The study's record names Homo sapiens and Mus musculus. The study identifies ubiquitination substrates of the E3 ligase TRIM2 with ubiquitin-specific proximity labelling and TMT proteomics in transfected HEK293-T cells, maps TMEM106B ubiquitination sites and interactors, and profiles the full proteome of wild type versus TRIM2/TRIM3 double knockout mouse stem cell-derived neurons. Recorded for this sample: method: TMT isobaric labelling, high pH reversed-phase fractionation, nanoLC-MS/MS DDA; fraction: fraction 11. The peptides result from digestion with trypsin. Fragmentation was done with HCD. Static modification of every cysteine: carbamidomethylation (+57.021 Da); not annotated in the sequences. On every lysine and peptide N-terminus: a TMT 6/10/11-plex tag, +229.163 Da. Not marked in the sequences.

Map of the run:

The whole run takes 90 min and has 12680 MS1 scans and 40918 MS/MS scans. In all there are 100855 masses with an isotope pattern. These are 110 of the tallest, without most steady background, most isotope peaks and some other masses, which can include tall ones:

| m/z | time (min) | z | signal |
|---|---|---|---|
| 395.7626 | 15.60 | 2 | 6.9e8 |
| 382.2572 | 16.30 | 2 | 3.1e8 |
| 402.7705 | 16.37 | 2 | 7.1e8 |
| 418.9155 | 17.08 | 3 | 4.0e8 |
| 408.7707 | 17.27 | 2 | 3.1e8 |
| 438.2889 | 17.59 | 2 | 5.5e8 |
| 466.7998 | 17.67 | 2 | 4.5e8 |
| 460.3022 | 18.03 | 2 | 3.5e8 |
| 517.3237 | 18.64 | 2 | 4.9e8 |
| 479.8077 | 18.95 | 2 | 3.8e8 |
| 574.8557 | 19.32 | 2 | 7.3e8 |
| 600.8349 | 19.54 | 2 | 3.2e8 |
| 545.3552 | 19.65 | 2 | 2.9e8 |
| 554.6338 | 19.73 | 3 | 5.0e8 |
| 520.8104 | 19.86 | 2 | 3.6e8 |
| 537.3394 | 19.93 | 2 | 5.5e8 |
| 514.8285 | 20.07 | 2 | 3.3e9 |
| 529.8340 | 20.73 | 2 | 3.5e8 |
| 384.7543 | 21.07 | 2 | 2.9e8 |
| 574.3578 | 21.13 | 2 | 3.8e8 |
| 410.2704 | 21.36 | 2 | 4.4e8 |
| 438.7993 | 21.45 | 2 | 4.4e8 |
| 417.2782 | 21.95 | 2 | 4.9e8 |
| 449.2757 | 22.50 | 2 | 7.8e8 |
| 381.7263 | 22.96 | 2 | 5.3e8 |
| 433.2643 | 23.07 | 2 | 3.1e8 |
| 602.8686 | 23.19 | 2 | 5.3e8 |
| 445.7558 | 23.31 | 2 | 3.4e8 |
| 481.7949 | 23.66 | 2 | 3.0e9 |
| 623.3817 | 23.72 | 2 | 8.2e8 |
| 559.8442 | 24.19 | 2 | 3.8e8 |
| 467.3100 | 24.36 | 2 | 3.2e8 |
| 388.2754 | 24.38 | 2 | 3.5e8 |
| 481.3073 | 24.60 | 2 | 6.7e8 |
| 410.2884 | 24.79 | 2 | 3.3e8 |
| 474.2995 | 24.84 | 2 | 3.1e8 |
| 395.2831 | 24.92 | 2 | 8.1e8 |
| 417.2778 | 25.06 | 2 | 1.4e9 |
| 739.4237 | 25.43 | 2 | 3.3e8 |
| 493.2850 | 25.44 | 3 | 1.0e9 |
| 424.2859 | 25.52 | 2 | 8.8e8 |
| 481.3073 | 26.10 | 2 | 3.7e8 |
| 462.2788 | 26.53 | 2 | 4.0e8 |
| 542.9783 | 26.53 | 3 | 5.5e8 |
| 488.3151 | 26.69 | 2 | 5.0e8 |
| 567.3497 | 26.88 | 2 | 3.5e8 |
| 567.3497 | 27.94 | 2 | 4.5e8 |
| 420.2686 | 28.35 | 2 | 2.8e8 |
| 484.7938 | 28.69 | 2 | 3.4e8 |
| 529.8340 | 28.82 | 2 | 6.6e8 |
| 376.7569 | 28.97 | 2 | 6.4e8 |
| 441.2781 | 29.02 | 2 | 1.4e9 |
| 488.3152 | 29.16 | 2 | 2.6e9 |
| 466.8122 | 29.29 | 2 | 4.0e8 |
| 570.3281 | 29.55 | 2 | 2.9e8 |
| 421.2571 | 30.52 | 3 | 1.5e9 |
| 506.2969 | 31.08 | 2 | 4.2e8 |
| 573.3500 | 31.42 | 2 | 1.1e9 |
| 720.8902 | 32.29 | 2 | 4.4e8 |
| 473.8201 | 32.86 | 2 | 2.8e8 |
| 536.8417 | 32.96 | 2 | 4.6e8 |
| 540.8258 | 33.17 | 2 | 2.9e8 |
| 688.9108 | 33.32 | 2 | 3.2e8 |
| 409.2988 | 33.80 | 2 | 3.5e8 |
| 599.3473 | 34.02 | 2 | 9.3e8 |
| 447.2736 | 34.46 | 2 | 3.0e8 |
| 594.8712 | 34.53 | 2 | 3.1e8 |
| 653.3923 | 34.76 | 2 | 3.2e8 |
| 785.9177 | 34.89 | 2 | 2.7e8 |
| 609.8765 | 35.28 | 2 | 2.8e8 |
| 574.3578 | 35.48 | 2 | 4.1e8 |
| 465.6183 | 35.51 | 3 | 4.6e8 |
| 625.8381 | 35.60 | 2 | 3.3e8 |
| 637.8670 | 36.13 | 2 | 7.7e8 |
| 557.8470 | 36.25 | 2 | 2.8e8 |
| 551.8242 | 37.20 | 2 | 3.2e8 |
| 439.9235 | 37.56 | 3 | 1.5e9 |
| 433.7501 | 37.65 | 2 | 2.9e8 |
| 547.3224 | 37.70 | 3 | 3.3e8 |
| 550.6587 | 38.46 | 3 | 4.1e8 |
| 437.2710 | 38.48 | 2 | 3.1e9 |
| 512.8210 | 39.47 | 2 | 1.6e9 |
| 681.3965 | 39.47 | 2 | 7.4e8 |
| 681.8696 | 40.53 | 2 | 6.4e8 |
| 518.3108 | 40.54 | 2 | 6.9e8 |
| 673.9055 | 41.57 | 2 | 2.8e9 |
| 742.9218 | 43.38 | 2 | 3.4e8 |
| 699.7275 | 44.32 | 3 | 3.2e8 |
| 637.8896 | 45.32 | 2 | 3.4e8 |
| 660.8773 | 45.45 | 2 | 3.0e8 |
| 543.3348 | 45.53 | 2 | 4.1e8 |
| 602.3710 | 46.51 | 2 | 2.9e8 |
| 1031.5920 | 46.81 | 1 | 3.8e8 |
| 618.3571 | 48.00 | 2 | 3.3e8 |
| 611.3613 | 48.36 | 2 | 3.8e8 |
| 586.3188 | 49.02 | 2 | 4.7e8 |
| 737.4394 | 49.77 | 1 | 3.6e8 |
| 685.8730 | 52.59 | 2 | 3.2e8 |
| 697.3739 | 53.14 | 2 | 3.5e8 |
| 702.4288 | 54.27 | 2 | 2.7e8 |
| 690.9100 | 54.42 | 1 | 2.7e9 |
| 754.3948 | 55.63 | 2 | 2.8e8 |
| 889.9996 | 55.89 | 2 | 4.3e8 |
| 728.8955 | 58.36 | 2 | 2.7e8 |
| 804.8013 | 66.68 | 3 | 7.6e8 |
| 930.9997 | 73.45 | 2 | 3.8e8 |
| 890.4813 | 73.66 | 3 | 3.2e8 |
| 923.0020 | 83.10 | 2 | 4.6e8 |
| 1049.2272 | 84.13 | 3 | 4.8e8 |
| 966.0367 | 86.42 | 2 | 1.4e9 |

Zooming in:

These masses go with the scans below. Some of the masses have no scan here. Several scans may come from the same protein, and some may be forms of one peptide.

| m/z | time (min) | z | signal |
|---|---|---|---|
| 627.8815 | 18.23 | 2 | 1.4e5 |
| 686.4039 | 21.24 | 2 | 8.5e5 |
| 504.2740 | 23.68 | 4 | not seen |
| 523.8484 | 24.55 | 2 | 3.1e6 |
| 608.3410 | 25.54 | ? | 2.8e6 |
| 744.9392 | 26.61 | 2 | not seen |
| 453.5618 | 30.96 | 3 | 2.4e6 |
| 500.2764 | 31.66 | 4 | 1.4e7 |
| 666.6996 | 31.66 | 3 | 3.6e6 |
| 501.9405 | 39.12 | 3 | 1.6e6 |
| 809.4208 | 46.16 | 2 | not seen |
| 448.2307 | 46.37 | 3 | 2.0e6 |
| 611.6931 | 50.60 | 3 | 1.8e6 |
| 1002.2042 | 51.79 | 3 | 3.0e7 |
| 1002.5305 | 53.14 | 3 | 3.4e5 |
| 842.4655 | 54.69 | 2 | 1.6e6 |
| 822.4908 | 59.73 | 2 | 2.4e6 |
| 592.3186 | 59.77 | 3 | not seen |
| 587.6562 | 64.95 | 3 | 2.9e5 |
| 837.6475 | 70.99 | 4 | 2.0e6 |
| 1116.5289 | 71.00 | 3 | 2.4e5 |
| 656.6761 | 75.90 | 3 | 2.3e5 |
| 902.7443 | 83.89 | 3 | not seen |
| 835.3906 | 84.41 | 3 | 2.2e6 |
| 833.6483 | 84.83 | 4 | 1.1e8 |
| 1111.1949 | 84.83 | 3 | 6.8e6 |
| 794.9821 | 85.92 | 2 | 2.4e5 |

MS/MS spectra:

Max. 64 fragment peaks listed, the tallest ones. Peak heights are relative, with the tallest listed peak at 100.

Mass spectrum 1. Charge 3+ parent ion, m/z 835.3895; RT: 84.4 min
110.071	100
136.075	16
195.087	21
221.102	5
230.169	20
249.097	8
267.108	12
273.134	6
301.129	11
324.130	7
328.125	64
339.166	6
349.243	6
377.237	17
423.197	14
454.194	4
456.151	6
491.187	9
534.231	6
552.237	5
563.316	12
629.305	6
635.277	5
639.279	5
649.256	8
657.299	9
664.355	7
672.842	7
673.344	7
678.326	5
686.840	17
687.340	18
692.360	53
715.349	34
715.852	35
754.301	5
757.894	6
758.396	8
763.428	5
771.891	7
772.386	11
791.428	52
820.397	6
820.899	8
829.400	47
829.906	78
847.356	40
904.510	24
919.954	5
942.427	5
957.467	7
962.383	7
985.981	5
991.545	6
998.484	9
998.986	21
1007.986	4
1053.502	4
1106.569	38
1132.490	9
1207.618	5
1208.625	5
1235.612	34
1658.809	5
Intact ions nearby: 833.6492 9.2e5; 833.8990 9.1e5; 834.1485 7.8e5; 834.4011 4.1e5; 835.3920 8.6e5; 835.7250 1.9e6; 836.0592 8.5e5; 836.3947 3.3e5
Ions assigned:
mz,ion
328.13,y3
491.19,y4
649.26,y6
847.36,y8
962.38,y9
1132.49,y11
635.28,y12++
377.24,b1
563.32,b2
692.36,b3
791.43,b4
904.51,b5
991.55,b6
1106.57,b7
1235.61,b8
686.84,b9++
715.35,b10++
771.89,b11++
829.40,b12++
820.40,b12-H2O++
998.48,b16-H2O++
349.24,a1
763.43,a4
1207.62,a8
195.09,int HG
249.10,int EH-H2O
267.11,int EH
273.13,int YH-CO
301.13,int YH
324.13,int EHG
423.20,int HGID
657.30,int PTGTYH
110.07,H immonium
136.08,Y immonium
230.17,tag ion
687.34,b9++ M+1
715.85,b10++ M+1
772.39,b11++ M+1
820.90,b12-H2O++ M+1
829.91,b12++ M+1
1208.63,a8 M+1
Best hit: FWEVISDEHGIDPTGTYHGD (almost certain, 99%)
Protein: Tubulin beta-5 chain (Tubb5, P99024) (or a close relative)

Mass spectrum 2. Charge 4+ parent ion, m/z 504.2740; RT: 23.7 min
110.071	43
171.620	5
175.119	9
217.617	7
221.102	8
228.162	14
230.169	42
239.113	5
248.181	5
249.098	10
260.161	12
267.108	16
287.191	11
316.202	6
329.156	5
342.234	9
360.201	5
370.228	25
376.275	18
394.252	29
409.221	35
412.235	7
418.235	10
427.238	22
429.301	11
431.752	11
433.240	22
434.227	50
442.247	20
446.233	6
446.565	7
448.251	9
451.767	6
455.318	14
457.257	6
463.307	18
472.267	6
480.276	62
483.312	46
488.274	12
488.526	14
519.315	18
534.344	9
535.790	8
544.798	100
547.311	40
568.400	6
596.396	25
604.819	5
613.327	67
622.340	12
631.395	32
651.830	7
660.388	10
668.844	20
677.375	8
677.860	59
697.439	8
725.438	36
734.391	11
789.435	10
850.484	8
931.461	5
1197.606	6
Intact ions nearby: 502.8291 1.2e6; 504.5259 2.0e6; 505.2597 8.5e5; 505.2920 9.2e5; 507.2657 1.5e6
Ions assigned:
mz,ion
376.28,y1
463.31,y2
534.34,y3
631.40,y4
316.20,y4++
394.25,y5++
451.77,y6++
480.28,y7++
544.80,y8++
613.33,y9++
409.22,y9+++
734.39,y11++
287.19,b1
434.23,b2
547.31,b3
660.39,b4
789.44,b5
535.79,y8-H2O++
604.82,y9-NH3++
668.84,y10-H2O++
370.23,b2-CH4SO
483.31,b3-CH4SO
596.40,b4-CH4SO
725.44,b5-CH4SO
519.32,a3
488.27,precursor-CH4SO++++
239.11,int EH-CO
249.10,int EH-H2O
267.11,int EH
329.16,int GDR
110.07,H immonium
230.17,tag ion
488.53,precursor-CH4SO++++ M+1
Best hit: GM(+15.99)IIEHEGDRPASK (almost certain, 99%)
Protein: Sodium/calcium exchanger 1 (Slc8a1, G3X9J1)

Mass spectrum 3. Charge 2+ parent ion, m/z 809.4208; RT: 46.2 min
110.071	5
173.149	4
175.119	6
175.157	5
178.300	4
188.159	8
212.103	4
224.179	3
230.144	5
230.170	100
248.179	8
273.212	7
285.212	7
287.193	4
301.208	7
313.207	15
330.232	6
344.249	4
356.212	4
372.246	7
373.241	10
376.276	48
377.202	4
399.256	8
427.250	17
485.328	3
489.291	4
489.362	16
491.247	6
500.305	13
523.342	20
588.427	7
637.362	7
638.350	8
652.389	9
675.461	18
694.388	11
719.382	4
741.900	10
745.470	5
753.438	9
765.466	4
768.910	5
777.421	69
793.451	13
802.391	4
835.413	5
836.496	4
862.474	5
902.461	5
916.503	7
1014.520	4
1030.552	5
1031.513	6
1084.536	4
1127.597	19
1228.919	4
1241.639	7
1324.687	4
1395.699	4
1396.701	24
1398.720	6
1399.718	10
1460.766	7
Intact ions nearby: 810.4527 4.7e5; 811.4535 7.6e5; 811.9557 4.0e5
Ions assigned:
mz,ion
376.28,y1
523.34,y2
652.39,y3
753.44,y4
916.50,y5
1030.55,y6
1127.60,y7
1241.64,y8
377.20,b1
491.25,b2
427.25,b2-CH4SO
638.35,b4-CH4SO
902.46,b6-CH4SO
777.42,precursor-CH4SO++
230.17,tag ion
Best hit: M(+15.99)NPNYTEFK (almost certain, 99%)
Protein: Glycogen synthase kinase-3 beta (Gsk3b, Q9WV60) (or a close relative)

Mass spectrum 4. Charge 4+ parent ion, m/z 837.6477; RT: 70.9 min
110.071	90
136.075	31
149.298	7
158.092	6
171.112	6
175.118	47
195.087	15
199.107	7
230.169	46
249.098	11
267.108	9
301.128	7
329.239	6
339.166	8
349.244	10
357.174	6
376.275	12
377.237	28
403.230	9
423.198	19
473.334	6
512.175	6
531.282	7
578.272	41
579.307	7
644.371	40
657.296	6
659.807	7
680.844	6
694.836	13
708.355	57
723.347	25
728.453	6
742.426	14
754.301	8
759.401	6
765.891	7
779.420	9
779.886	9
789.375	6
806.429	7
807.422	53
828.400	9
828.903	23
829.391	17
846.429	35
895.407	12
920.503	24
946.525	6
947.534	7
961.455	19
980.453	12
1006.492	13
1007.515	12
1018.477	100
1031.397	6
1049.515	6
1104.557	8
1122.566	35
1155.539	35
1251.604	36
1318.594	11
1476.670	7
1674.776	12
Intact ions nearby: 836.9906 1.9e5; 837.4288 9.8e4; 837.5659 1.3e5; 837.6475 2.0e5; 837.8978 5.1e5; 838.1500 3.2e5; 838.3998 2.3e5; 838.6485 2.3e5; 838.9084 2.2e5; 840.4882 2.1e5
Ions assigned:
mz,ion
175.12,y1
403.23,y3
531.28,y4
644.37,y5
759.40,y6
846.43,y7
961.46,y8
1018.48,y9
1155.54,y10
578.27,y10++
1318.59,y11
659.81,y11++
1476.67,y13
1674.78,y15
895.41,y16++
980.45,y18++
377.24,b1
579.31,b2
708.36,b3
807.42,b4
920.50,b5
1122.57,b7
1251.60,b8
694.84,b9++
723.35,b10++
779.89,b11++
158.09,y1-NH3
829.39,y7-NH3
1104.56,b7-H2O
828.40,b12-H2O++
1006.49,b16-H2O++
349.24,a1
171.11,int GI
195.09,int HG
199.11,int PT
249.10,int EH-H2O
267.11,int EH
301.13,int YH
357.17,int DLQ
423.20,int HGID
657.30,int PTGTYH
110.07,H immonium
136.08,Y immonium
230.17,tag ion
Best hit: FW(+15.99)EVISDEHGIDPTGTYHGDSDLQLDR (highly likely, 90%)
Protein: Tubulin beta-5 chain (Tubb5, P99024)

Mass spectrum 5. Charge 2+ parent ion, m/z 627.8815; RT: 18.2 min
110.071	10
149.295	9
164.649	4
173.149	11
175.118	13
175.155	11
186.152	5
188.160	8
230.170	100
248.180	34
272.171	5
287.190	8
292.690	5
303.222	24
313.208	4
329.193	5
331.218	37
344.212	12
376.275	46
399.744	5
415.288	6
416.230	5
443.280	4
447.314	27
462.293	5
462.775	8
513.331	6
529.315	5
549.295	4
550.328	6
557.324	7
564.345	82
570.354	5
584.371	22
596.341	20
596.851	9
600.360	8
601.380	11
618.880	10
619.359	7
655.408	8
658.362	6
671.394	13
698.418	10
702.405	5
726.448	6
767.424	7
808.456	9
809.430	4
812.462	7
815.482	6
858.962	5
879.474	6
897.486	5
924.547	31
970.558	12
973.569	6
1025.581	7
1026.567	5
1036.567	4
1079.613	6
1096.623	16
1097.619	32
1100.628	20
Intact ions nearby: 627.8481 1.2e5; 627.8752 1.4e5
Ions assigned:
mz,ion
376.28,y1
447.31,y2
584.37,y3
655.41,y4
726.45,y5
924.55,y7
462.78,y7++
331.22,b1
529.32,b3
600.36,b4
671.39,b5
808.46,b6
879.47,b7
303.22,a1
618.88,precursor-H2O++
619.36,precursor-NH3++
110.07,H immonium
230.17,tag ion
Best hit: TPTAAHAK (almost certain, 99%)
Protein: Protein piccolo (Pclo, Q9QYX7)

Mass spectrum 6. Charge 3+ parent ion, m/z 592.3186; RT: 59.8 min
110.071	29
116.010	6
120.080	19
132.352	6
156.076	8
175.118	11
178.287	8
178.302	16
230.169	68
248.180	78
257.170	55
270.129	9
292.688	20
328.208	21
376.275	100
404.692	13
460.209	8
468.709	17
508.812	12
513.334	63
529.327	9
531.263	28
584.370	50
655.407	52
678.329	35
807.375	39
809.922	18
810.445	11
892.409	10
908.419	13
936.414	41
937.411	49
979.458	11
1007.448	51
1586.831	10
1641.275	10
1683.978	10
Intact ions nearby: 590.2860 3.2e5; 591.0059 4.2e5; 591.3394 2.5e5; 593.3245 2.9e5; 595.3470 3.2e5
Ions assigned: -
Best hit: not identified

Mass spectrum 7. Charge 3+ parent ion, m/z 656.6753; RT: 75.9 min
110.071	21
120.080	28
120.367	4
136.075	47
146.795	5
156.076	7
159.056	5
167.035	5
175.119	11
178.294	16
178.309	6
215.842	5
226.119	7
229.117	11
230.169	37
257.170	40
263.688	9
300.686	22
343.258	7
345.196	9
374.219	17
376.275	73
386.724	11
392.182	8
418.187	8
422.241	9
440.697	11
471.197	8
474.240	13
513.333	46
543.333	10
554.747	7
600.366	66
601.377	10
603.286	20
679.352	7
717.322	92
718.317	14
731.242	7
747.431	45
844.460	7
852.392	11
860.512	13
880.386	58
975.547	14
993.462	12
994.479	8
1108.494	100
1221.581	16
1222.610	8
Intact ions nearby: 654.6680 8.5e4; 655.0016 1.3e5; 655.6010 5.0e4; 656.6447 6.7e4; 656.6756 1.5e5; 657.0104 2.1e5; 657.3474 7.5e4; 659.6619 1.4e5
Ions assigned:
mz,ion
376.28,y1
513.33,y2
257.17,y2++
600.37,y3
300.69,y3++
747.43,y4
374.22,y4++
860.51,y5
975.55,y6
345.20,b1
474.24,b2
603.29,b3
717.32,b4
880.39,b5
993.46,b6
1108.49,b7
1221.58,b8
852.39,a5
229.12,int LD
392.18,int YLD
110.07,H immonium
120.08,F immonium
136.08,Y immonium
230.17,tag ion
Best hit: DEENYLDLFSHK (almost certain, 99%)
Protein: KH domain-containing, RNA-binding, signal transduction-associated protein 1 (Khdrbs1, Q60749)

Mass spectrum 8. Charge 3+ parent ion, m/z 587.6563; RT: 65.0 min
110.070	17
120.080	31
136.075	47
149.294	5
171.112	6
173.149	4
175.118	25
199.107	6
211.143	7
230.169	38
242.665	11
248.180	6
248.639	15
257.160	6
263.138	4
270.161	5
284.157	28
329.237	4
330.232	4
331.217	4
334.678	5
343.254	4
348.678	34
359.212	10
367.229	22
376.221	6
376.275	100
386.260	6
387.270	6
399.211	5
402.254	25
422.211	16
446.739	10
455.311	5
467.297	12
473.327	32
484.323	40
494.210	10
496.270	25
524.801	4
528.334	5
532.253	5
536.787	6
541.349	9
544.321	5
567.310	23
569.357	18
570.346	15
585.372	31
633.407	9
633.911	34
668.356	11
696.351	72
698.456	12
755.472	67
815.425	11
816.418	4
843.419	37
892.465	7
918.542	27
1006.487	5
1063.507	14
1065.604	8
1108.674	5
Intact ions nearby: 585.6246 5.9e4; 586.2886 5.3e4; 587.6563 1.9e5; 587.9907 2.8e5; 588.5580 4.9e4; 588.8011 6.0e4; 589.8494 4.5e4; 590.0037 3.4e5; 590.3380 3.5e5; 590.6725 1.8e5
Ions assigned:
mz,ion
175.12,y1
387.27,y3
484.32,y4
242.67,y4++
585.37,y5
698.46,y6
755.47,y7
918.54,y8
1065.60,y9
367.23,b1
496.27,b2
248.64,b2++
567.31,b3
284.16,b3++
696.35,b4
348.68,b4++
843.42,b5
422.21,b5++
1006.49,b6
1063.51,b7
532.25,b7++
257.16,y2-NH3
467.30,y4-NH3
668.36,a4
815.43,a5
171.11,int GI
199.11,int TP
211.14,int PL
110.07,H immonium
120.08,F immonium
136.08,Y immonium
230.17,tag ion
Best hit: HEAEFYGITPLVR (almost certain, 99%)
Protein: BTB/POZ domain-containing protein KCTD3 (Kctd3, Q8BFX3)

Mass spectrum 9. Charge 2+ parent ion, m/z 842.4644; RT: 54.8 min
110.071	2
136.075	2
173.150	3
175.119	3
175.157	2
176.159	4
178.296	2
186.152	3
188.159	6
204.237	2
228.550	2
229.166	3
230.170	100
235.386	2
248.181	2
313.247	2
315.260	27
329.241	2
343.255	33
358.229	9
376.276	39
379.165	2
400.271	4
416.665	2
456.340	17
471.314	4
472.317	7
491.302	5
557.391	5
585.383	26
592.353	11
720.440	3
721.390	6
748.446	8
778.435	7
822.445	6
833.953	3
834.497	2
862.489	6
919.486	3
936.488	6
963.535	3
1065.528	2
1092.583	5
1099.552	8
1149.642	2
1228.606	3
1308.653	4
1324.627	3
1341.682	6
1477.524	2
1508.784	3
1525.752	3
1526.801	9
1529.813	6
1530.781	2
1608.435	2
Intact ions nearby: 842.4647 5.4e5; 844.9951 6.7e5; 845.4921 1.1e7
Ions assigned:
mz,ion
376.28,y1
491.30,y2
592.35,y3
721.39,y4
822.45,y5
936.49,y6
1099.55,y7
1228.61,y8
1341.68,y9
343.26,b1
456.34,b2
585.38,b3
748.45,b4
862.49,b5
963.54,b6
1092.58,b7
1308.65,b9
315.26,a1
557.39,a3
834.50,a5
833.95,precursor-NH3++
379.17,int YNT
136.08,Y immonium
230.17,tag ion
Best hit: ILEYNTETDK (almost certain, 99%)
Protein: Kelch-like protein 7 (Klhl7, Q8BUL5)

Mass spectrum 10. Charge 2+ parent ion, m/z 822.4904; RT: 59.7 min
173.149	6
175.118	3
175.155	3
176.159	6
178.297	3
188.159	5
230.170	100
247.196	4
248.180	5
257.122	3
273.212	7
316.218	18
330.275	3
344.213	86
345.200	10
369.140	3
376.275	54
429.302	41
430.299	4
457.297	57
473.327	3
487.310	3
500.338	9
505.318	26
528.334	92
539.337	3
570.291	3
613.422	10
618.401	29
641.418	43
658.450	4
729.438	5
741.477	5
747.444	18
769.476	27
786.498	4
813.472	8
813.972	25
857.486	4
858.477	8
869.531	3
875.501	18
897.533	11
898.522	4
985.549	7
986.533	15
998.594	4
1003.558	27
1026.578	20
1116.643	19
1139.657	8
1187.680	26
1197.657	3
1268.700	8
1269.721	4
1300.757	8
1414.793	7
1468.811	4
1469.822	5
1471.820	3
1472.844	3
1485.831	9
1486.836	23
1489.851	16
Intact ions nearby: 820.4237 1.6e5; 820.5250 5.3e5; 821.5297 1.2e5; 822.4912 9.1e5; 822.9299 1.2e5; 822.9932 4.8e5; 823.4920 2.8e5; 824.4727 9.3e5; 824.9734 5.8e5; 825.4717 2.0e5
Ions assigned:
mz,ion
376.28,y1
505.32,y2
618.40,y3
747.44,y4
875.50,y5
1003.56,y6
1116.64,y7
1187.68,y8
1300.76,y9
344.21,b1
457.30,b2
528.33,b3
641.42,b4
769.48,b5
897.53,b6
1026.58,b7
1139.66,b8
1268.70,b9
487.31,y2-H2O
729.44,y4-H2O
857.49,y5-H2O
858.48,y5-NH3
985.55,y6-H2O
986.53,y6-NH3
316.22,a1
429.30,a2
500.34,a3
613.42,a4
741.48,a5
813.97,precursor-NH3++
257.12,int QQ
230.17,tag ion
Best hit: NIAIQQELEK (almost certain, 99%)
Protein: STAM-binding protein (Stambp, Q9CQ26)

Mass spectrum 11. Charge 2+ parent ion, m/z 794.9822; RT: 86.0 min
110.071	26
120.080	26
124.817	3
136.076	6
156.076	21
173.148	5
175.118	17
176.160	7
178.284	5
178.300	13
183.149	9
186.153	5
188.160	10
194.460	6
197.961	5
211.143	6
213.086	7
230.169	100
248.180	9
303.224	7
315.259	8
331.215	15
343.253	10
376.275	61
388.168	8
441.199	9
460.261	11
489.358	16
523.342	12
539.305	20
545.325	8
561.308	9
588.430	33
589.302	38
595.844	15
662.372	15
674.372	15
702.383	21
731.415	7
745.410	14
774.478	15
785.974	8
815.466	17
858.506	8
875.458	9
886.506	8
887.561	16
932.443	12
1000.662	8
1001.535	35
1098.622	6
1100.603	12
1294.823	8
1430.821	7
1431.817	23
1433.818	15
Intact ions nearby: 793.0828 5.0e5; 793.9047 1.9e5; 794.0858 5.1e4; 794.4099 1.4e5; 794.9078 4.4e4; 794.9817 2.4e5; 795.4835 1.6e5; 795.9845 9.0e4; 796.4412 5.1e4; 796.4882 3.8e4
Ions assigned:
mz,ion
376.28,y1
489.36,y2
588.43,y3
774.48,y5
887.56,y6
1000.66,y7
331.22,b1
460.26,b2
589.30,b3
702.38,b4
815.47,b5
886.51,b6
1001.54,b7
1100.60,b8
303.22,a1
561.31,a3
858.51,a6
785.97,precursor-H2O++
230.17,tag ion
Best hit: TEEILADVLK (almost certain, 99%)
Protein: Eukaryotic translation initiation factor 6 (Eif6, O55135)

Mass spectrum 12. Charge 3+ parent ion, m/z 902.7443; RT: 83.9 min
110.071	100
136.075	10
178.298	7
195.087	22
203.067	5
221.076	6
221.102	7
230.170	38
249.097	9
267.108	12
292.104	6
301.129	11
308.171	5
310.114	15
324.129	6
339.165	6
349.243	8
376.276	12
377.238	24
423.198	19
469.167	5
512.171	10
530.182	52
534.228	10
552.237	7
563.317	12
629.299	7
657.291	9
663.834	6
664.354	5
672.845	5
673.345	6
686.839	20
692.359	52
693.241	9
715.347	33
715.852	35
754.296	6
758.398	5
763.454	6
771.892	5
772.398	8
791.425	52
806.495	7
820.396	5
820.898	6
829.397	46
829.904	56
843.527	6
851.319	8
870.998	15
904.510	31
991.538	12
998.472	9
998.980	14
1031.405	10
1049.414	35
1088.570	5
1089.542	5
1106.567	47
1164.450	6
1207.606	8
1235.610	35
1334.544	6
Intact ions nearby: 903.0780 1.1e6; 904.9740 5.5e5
Against scan 1, the neutral mass is about 202.06 Da heavier. Recurring here: scan 1's b5, b6, b7, b8, b9++, b10++, b11++ and b12++. Moved by the same mass: that scan's y3 to 530.18 (y5 here), y4 to 693.24 (y6 here), y6 to 851.32 (y8 here), y8 to 1049.41 (y10 here), y9 to 1164.45 (y11 here).
Ions assigned:
mz,ion
221.08,y2
530.18,y5
693.24,y6
851.32,y8
1049.41,y10
1164.45,y11
1334.54,y13
377.24,b1
563.32,b2
692.36,b3
791.43,b4
904.51,b5
991.54,b6
1106.57,b7
1235.61,b8
686.84,b9++
715.35,b10++
771.89,b11++
829.40,b12++
203.07,y2-H2O
512.17,y5-H2O
1031.41,y10-H2O
1088.57,b7-H2O
820.40,b12-H2O++
998.47,b16-H2O++
349.24,a1
195.09,int HG
249.10,int EH-H2O
267.11,int EH
301.13,int YH
308.17,int HGI
310.11,int HGD
324.13,int EHG
423.20,int HGID
469.17,int SDEH
110.07,H immonium
136.08,Y immonium
230.17,tag ion
715.85,b10++ M+1
772.40,b11++ M+1
820.90,b12-H2O++ M+1
829.90,b12++ M+1
998.98,b16-H2O++ M+1
Best hit: FWEVISDEHGIDPTGTYHGDSD (almost certain, 99%)
Protein: Tubulin beta-5 chain (Tubb5, P99024) (or a close relative)

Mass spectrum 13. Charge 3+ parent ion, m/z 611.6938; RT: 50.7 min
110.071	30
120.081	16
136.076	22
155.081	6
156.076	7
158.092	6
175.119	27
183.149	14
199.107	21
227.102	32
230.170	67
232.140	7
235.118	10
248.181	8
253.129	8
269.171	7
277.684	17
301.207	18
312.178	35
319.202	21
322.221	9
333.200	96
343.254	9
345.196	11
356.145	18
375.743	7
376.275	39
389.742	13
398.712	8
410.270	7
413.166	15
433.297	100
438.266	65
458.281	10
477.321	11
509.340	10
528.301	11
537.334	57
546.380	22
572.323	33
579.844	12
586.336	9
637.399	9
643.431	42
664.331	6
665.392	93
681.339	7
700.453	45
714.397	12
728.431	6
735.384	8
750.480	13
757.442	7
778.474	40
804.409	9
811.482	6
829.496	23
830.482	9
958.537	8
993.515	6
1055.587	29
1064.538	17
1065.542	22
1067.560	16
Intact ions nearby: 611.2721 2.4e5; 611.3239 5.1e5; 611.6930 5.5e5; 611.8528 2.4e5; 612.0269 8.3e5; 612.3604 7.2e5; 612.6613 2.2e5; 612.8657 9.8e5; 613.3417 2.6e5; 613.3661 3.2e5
Ions assigned:
mz,ion
376.28,y1
433.30,y2
546.38,y3
643.43,y4
322.22,y4++
700.45,y5
829.50,y6
958.54,y7
1055.59,y8
528.30,y8++
301.21,b1
438.27,b2
537.33,b3
269.17,b3++
665.39,b4
333.20,b4++
778.47,b5
389.74,b5++
811.48,y6-H2O
410.27,a2
509.34,a3
637.40,a4
750.48,a5
155.08,int GP
199.11,int PE-CO
227.10,int PE
356.15,int PEE
413.17,int PEEG
110.07,H immonium
230.17,tag ion
Best hit: AHVQIPEEGPIGK (almost certain, 99%)
Protein: Protein piccolo (Pclo, Q9QYX7)

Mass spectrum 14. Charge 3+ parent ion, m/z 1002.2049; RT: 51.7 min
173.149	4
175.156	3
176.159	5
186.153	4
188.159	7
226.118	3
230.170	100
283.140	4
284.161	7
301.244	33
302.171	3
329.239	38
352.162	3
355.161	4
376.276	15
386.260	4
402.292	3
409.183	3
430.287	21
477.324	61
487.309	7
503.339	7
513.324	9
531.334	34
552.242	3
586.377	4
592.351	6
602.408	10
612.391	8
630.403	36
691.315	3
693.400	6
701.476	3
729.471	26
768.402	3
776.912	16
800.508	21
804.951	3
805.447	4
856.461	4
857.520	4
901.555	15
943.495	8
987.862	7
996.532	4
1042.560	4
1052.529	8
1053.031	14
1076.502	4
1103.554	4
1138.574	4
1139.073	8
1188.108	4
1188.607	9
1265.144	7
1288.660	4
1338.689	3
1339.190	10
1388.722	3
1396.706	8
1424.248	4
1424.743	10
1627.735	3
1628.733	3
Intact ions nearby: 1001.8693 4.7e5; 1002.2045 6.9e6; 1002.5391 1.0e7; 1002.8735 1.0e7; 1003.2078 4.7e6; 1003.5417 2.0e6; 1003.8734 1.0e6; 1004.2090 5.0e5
Ions assigned:
mz,ion
376.28,y1
477.32,y2
592.35,y3
693.40,y4
856.46,y5
943.50,y6
1042.56,y7
1396.71,y10
776.91,y11++
1052.53,y17++
1138.57,y19++
1188.11,y20++
1338.69,y23++
329.24,b1
430.29,b2
531.33,b3
630.40,b4
729.47,b5
800.51,b6
901.56,b7
804.95,b14++
768.40,y11-NH3++
513.32,b3-H2O
612.39,b4-H2O
301.24,a1
402.29,a2
503.34,a3
602.41,a4
701.48,a5
996.53,precursor-NH3+++
226.12,int PQ
283.14,int PGQ
284.16,int TTV-H2O
302.17,int TTV
355.16,int PQE
552.24,int PGQGPD
230.17,tag ion
805.45,b14++ M+1
1053.03,y17++ M+1
1139.07,y19++ M+1
1188.61,y20++ M+1
Best hit: VTTVVATPGQGPDRPQEVSYTDTK (almost certain, 99%)
Protein: Glycogen synthase kinase-3 beta (Gsk3b, Q9WV60)

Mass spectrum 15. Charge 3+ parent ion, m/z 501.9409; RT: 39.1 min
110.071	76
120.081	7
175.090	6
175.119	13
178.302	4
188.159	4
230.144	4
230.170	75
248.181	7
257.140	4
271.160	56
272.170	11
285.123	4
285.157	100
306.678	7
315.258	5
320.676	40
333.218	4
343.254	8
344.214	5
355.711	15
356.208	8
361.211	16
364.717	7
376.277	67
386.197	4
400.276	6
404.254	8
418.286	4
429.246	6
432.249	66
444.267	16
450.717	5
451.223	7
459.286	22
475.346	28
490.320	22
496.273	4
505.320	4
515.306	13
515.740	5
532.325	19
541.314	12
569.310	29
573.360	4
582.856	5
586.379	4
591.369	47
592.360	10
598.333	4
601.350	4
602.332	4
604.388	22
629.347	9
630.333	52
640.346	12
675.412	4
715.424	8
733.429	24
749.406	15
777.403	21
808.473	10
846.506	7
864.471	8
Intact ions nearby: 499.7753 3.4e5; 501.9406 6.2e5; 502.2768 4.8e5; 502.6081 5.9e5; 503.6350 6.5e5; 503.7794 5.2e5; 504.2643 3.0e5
Ions assigned:
mz,ion
376.28,y1
475.35,y2
604.39,y3
733.43,y4
864.47,y5
361.21,b1
432.25,b2
569.31,b3
285.16,b3++
640.35,b4
320.68,b4++
386.20,b5++
450.72,b6++
586.38,y3-H2O
715.42,y4-H2O
333.22,a1
404.25,a2
541.31,a3
110.07,H immonium
230.17,tag ion
Best hit: MAHAMEEVK (almost certain, 99%)
Protein: KH domain-containing, RNA-binding, signal transduction-associated protein 1 (Khdrbs1, Q60749)

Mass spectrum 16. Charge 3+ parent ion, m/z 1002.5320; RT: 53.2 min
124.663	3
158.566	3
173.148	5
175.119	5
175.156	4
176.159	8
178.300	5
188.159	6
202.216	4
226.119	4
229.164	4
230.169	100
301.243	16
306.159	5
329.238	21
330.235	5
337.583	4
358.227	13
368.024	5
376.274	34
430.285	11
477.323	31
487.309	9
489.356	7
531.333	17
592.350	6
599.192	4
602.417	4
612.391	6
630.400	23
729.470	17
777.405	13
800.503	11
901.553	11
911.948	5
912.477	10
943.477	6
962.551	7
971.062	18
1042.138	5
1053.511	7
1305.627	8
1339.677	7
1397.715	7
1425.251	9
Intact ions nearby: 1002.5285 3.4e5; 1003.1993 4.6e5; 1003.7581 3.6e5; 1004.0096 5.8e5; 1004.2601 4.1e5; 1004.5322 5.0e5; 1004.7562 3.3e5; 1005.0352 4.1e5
Relative to scan 14, this peptide measures about 0.98 Da heavier. Recurring here: scan 14's b3, b4, b5, b6, b7, y1, y2 and y3. Shifted by that mass, divided by the ion's charge: that scan's y11++ to 777.41.
Ions assigned:
mz,ion
376.27,y1
477.32,y2
592.35,y3
777.41,y11++
911.95,y14++
329.24,b1
430.29,b2
531.33,b3
630.40,b4
729.47,b5
800.50,b6
901.55,b7
612.39,b4-H2O
301.24,a1
230.17,tag ion
Best hit: VTTVVATPGQGPDRPQ(+0.98)EVSYTDTK (highly likely, 90%)
Protein: Glycogen synthase kinase-3 beta (Gsk3b, Q9WV60)

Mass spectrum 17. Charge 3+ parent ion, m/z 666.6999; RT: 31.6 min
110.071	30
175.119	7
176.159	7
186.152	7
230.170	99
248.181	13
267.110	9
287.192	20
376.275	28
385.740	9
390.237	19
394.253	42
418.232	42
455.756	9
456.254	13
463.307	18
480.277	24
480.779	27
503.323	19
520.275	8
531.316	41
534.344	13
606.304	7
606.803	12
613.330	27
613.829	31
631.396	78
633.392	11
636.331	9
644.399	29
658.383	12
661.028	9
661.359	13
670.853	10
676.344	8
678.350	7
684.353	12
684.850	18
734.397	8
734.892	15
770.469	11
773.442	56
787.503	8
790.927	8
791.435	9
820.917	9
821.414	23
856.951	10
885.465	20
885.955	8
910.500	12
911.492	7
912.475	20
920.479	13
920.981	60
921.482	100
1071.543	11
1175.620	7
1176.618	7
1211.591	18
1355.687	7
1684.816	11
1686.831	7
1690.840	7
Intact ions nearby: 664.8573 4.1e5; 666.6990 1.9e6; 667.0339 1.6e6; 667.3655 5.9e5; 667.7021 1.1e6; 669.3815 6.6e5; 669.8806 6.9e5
Compared with scan 2, the neutral mass is about 15.99 Da lighter. The peaks in common include scan 2's y1, y2, y3, y4, y5++, y7++, y9++ and y11++. Shifted by that mass: that scan's b2 to 418.23, b3 to 531.32, b4 to 644.40, b5 to 773.44.
Ions assigned:
mz,ion
376.28,y1
463.31,y2
534.34,y3
631.40,y4
787.50,y5
394.25,y5++
480.28,y7++
613.33,y9++
734.40,y11++
790.93,y12++
287.19,b1
418.23,b2
531.32,b3
644.40,b4
773.44,b5
910.50,b6
455.76,b6++
520.28,b7++
1211.59,b9
606.30,b9++
684.35,b10++
770.47,y5-NH3
385.74,y5-NH3++
390.24,a2
503.32,a3
661.03,precursor-NH3+++
267.11,int EH
110.07,H immonium
230.17,tag ion
480.78,y7++ M+1
613.83,y9++ M+1
661.36,precursor-NH3+++ M+1
684.85,b10++ M+1
791.44,y12++ M+1
Best hit: GMIIEHEGDRPASK (almost certain, 99%)
Protein: Sodium/calcium exchanger 1 (Slc8a1, G3X9J1)

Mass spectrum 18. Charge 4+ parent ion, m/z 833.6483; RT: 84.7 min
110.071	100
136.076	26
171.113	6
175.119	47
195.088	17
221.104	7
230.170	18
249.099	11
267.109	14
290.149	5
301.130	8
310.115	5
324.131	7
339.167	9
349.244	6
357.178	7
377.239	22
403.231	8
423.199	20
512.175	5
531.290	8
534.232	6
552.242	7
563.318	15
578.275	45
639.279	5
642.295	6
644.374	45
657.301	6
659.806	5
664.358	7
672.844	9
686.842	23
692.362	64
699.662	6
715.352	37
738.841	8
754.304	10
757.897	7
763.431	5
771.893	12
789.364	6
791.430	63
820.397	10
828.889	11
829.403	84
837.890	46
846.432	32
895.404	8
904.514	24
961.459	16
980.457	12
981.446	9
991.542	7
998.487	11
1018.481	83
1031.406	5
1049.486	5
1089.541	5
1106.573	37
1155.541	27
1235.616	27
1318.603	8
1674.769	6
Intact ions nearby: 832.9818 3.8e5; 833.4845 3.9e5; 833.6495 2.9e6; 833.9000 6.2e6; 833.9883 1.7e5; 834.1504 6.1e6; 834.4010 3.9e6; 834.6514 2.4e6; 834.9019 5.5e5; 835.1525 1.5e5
Compared with scan 4, the neutral mass is about 16.00 Da lighter. Recurring here: that scan's y9, y10, y10++, y11, y11++, y15, y16++ and y18++. Shifted by that mass: scan 4's b2 to 563.32, b3 to 692.36, b4 to 791.43, b5 to 904.51, b7 to 1106.57.
Ions assigned:
mz,ion
175.12,y1
290.15,y2
403.23,y3
531.29,y4
644.37,y5
846.43,y7
961.46,y8
1018.48,y9
1155.54,y10
578.28,y10++
1318.60,y11
659.81,y11++
738.84,y13++
789.36,y14++
1674.77,y15
837.89,y15++
895.40,y16++
980.46,y18++
699.66,y19+++
377.24,b1
563.32,b2
692.36,b3
791.43,b4
904.51,b5
991.54,b6
1106.57,b7
1235.62,b8
686.84,b9++
715.35,b10++
771.89,b11++
829.40,b12++
828.89,y15-H2O++
820.40,b12-H2O++
998.49,b16-H2O++
349.24,a1
763.43,a4
171.11,int GI
195.09,int HG
249.10,int EH-H2O
267.11,int EH
301.13,int YH
310.12,int HGD
324.13,int EHG
357.18,int DLQ
423.20,int HGID
657.30,int PTGTYH
110.07,H immonium
136.08,Y immonium
230.17,tag ion
Best hit: FWEVISDEHGIDPTGTYHGDSDLQLDR (almost certain, 99%)
Protein: Tubulin beta-5 chain (Tubb5, P99024)

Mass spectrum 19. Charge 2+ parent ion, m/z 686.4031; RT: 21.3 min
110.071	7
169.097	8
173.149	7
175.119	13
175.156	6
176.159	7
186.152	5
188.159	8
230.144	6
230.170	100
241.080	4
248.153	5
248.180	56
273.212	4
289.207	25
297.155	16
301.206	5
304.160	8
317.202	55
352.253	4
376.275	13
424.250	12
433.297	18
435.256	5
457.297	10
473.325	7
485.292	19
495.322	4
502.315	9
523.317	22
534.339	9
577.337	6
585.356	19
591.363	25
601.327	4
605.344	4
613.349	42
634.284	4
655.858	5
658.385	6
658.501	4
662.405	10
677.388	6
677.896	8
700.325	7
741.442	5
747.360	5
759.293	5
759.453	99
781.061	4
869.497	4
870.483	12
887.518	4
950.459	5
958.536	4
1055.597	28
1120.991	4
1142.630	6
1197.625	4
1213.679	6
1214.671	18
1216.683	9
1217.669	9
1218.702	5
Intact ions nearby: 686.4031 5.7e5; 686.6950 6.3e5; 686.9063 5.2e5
Ions assigned:
mz,ion
376.28,y1
433.30,y2
534.34,y3
591.36,y4
662.41,y5
759.45,y6
887.52,y7
958.54,y8
1055.60,y9
317.20,b1
485.29,b3
613.35,b4
741.44,y6-H2O
869.50,y7-H2O
870.48,y7-NH3
435.26,y7-H2O++
289.21,a1
457.30,a3
585.36,a4
677.39,precursor-H2O++
677.90,precursor-NH3++
169.10,int PA
297.16,int PAQ
230.17,tag ion
Best hit: SPAQPAGTGK (almost certain, 99%)
Protein: Protein piccolo (Pclo, Q9QYX7)

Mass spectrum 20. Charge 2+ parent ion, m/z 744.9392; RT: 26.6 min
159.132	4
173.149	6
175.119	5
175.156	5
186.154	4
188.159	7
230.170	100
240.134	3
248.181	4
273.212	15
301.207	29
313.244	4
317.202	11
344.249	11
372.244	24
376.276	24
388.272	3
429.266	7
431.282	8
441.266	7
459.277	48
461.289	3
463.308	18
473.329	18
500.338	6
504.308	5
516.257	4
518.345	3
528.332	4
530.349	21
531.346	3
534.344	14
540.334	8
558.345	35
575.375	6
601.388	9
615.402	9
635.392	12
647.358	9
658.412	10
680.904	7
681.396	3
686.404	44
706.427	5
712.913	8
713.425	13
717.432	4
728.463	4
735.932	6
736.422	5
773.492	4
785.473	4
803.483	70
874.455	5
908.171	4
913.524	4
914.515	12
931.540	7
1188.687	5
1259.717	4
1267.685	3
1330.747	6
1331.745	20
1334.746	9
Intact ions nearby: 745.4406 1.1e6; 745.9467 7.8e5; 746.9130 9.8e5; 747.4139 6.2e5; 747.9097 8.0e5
Ions assigned:
mz,ion
376.28,y1
463.31,y2
534.34,y3
635.39,y4
706.43,y5
803.48,y6
931.54,y7
1188.69,y10
301.21,b1
372.24,b2
459.28,b3
558.35,b4
686.40,b5
785.47,y6-H2O
913.52,y7-H2O
914.52,y7-NH3
441.27,b3-H2O
540.33,b4-H2O
273.21,a1
344.25,a2
431.28,a3
530.35,a4
658.41,a5
735.93,precursor-H2O++
230.17,tag ion
Best hit: AASVQPATASK (highly likely, 90%)
Protein: Protein piccolo (Pclo, Q9QYX7)

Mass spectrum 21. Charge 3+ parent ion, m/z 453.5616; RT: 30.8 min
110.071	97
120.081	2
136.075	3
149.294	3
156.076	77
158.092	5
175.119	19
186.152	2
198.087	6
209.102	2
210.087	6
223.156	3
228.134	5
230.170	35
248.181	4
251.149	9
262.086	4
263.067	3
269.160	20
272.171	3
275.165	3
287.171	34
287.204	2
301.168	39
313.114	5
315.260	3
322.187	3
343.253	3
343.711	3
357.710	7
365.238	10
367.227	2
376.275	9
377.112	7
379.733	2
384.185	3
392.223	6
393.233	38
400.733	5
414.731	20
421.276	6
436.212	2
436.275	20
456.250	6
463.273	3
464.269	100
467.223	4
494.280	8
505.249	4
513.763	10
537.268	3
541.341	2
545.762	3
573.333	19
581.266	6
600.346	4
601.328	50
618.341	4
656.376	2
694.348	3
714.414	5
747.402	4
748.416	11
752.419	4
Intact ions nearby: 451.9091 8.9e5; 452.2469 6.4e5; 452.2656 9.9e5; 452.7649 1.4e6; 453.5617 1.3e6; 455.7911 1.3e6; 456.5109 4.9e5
Ions assigned:
mz,ion
156.08,y1
269.16,y2
384.19,y3
393.23,b1
464.27,b2
601.33,b3
301.17,b3++
714.41,b4
357.71,b4++
414.73,b5++
545.76,b7++
251.15,y2-H2O
467.22,y4-CH4SO
581.27,y5-CH4SO
694.35,y6-CH4SO
365.24,a1
436.28,a2
573.33,a3
209.10,int AH
228.13,int LN
262.09,int NM(+15.99)
263.07,int M(+15.99)D
322.19,int AHL
377.11,int NM(+15.99)D
110.07,H immonium
136.08,Y immonium
230.17,tag ion
Best hit: YAHLNM(+15.99)DLH (almost certain, 99%)
Protein: KH domain-containing, RNA-binding, signal transduction-associated protein 1 (Khdrbs1, Q60749)

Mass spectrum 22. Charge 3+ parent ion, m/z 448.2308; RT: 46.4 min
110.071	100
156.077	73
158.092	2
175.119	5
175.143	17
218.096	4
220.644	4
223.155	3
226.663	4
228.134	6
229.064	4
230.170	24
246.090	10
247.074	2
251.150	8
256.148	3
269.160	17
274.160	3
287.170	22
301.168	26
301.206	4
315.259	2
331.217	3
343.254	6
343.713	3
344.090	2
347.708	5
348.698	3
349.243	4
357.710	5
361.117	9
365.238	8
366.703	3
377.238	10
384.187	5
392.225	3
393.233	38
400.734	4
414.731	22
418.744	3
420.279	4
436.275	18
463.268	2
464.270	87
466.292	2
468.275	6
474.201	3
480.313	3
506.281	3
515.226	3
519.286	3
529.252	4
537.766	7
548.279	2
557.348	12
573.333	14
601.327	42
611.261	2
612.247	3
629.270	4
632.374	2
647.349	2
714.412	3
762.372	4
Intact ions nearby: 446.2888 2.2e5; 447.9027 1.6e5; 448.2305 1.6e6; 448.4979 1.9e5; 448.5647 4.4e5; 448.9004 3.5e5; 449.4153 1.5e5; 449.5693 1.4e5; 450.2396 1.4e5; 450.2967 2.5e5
Against scan 21, the neutral mass is about 15.99 Da lighter. The peaks in common include that scan's b3, b3++, b4, b4++, b5++, y1, y2 and y3. Shifted by that mass, divided by the ion's charge: scan 21's b7++ to 537.77.
Ions assigned:
mz,ion
156.08,y1
269.16,y2
384.19,y3
515.23,y4
629.27,y5
393.23,b1
464.27,b2
601.33,b3
301.17,b3++
714.41,b4
357.71,b4++
414.73,b5++
537.77,b7++
251.15,y2-H2O
611.26,y5-H2O
612.25,y5-NH3
529.25,b7-NH3++
365.24,a1
436.28,a2
573.33,a3
218.10,int NM-CO
228.13,int LN
246.09,int NM
247.07,int MD
361.12,int NMD
474.20,int LNMD
110.07,H immonium
230.17,tag ion
Best hit: YAHLNMDLH (almost certain, 99%)
Protein: KH domain-containing, RNA-binding, signal transduction-associated protein 1 (Khdrbs1, Q60749)

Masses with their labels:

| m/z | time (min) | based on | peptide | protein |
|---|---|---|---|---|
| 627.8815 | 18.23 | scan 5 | TPTAAHAK | Pclo |
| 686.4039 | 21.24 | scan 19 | SPAQPAGTGK | Pclo |
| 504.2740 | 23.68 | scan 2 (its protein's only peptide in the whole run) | GM(+15.99)IIEHEGDRPASK | Slc8a1 (rests on one peptide) |
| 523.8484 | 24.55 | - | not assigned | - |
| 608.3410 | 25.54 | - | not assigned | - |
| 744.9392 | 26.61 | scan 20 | AASVQPATASK | Pclo |
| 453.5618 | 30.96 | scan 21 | YAHLNM(+15.99)DLH | Khdrbs1 |
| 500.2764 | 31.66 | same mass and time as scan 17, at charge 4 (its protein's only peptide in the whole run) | GMIIEHEGDRPASK | Slc8a1 (rests on one peptide) |
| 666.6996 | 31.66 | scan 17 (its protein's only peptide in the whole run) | GMIIEHEGDRPASK | Slc8a1 (rests on one peptide) |
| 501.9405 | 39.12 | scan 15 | MAHAMEEVK | Khdrbs1 |
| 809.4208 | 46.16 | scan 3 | M(+15.99)NPNYTEFK | Gsk3b (or a close relative) |
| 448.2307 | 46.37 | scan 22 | YAHLNMDLH | Khdrbs1 |
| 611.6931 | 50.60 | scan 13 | AHVQIPEEGPIGK | Pclo |
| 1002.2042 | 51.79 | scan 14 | VTTVVATPGQGPDRPQEVSYTDTK | Gsk3b |
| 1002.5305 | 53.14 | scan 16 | VTTVVATPGQGPDRPQ(+0.98)EVSYTDTK | Gsk3b |
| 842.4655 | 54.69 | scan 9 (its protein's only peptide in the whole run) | ILEYNTETDK | Klhl7 (rests on one peptide) |
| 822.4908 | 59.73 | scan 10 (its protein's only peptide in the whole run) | NIAIQQELEK | Stambp (rests on one peptide) |
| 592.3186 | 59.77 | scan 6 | not assigned | - |
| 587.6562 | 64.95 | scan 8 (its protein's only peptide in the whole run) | HEAEFYGITPLVR | Kctd3 (rests on one peptide) |
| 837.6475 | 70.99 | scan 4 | FW(+15.99)EVISDEHGIDPTGTYHGDSDLQLDR | Tubb5 |
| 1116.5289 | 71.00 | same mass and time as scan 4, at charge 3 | FW(+15.99)EVISDEHGIDPTGTYHGDSDLQLDR | Tubb5 |
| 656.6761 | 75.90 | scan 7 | DEENYLDLFSHK | Khdrbs1 |
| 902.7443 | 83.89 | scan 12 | FWEVISDEHGIDPTGTYHGDSD | Tubb5 (or a close relative) |
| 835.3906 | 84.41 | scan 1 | FWEVISDEHGIDPTGTYHGD | Tubb5 (or a close relative) |
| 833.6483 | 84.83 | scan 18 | FWEVISDEHGIDPTGTYHGDSDLQLDR | Tubb5 |
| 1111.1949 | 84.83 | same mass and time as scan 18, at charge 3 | FWEVISDEHGIDPTGTYHGDSDLQLDR | Tubb5 |
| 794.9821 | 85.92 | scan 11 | TEEILADVLK | Eif6 |

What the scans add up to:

- Scans 1, 4, 12 and 18: 3 peptides of Tubulin beta-5 chain (Tubb5, P99024). These scans cover residues 20-46 of its 444 residues. 2 of the peptides could also come from a close relative.
- Scans 3, 14 and 16: 2 peptides of Glycogen synthase kinase-3 beta (Gsk3b, Q9WV60). These scans cover residues 37-60 and 284-292 of its 420 residues. 1 of the peptides could also come from a close relative.
- Scans 5, 13, 19 and 20: 4 peptides of Protein piccolo (Pclo, Q9QYX7). These scans cover residues 289-298, 606-616, 1086-1093 and 1204-1216 of its 5068 residues.
- Scans 7, 15, 21 and 22: 3 peptides of KH domain-containing, RNA-binding, signal transduction-associated protein 1 (Khdrbs1, Q60749). These scans cover residues 141-152, 220-228 and 244-252 of its 443 residues.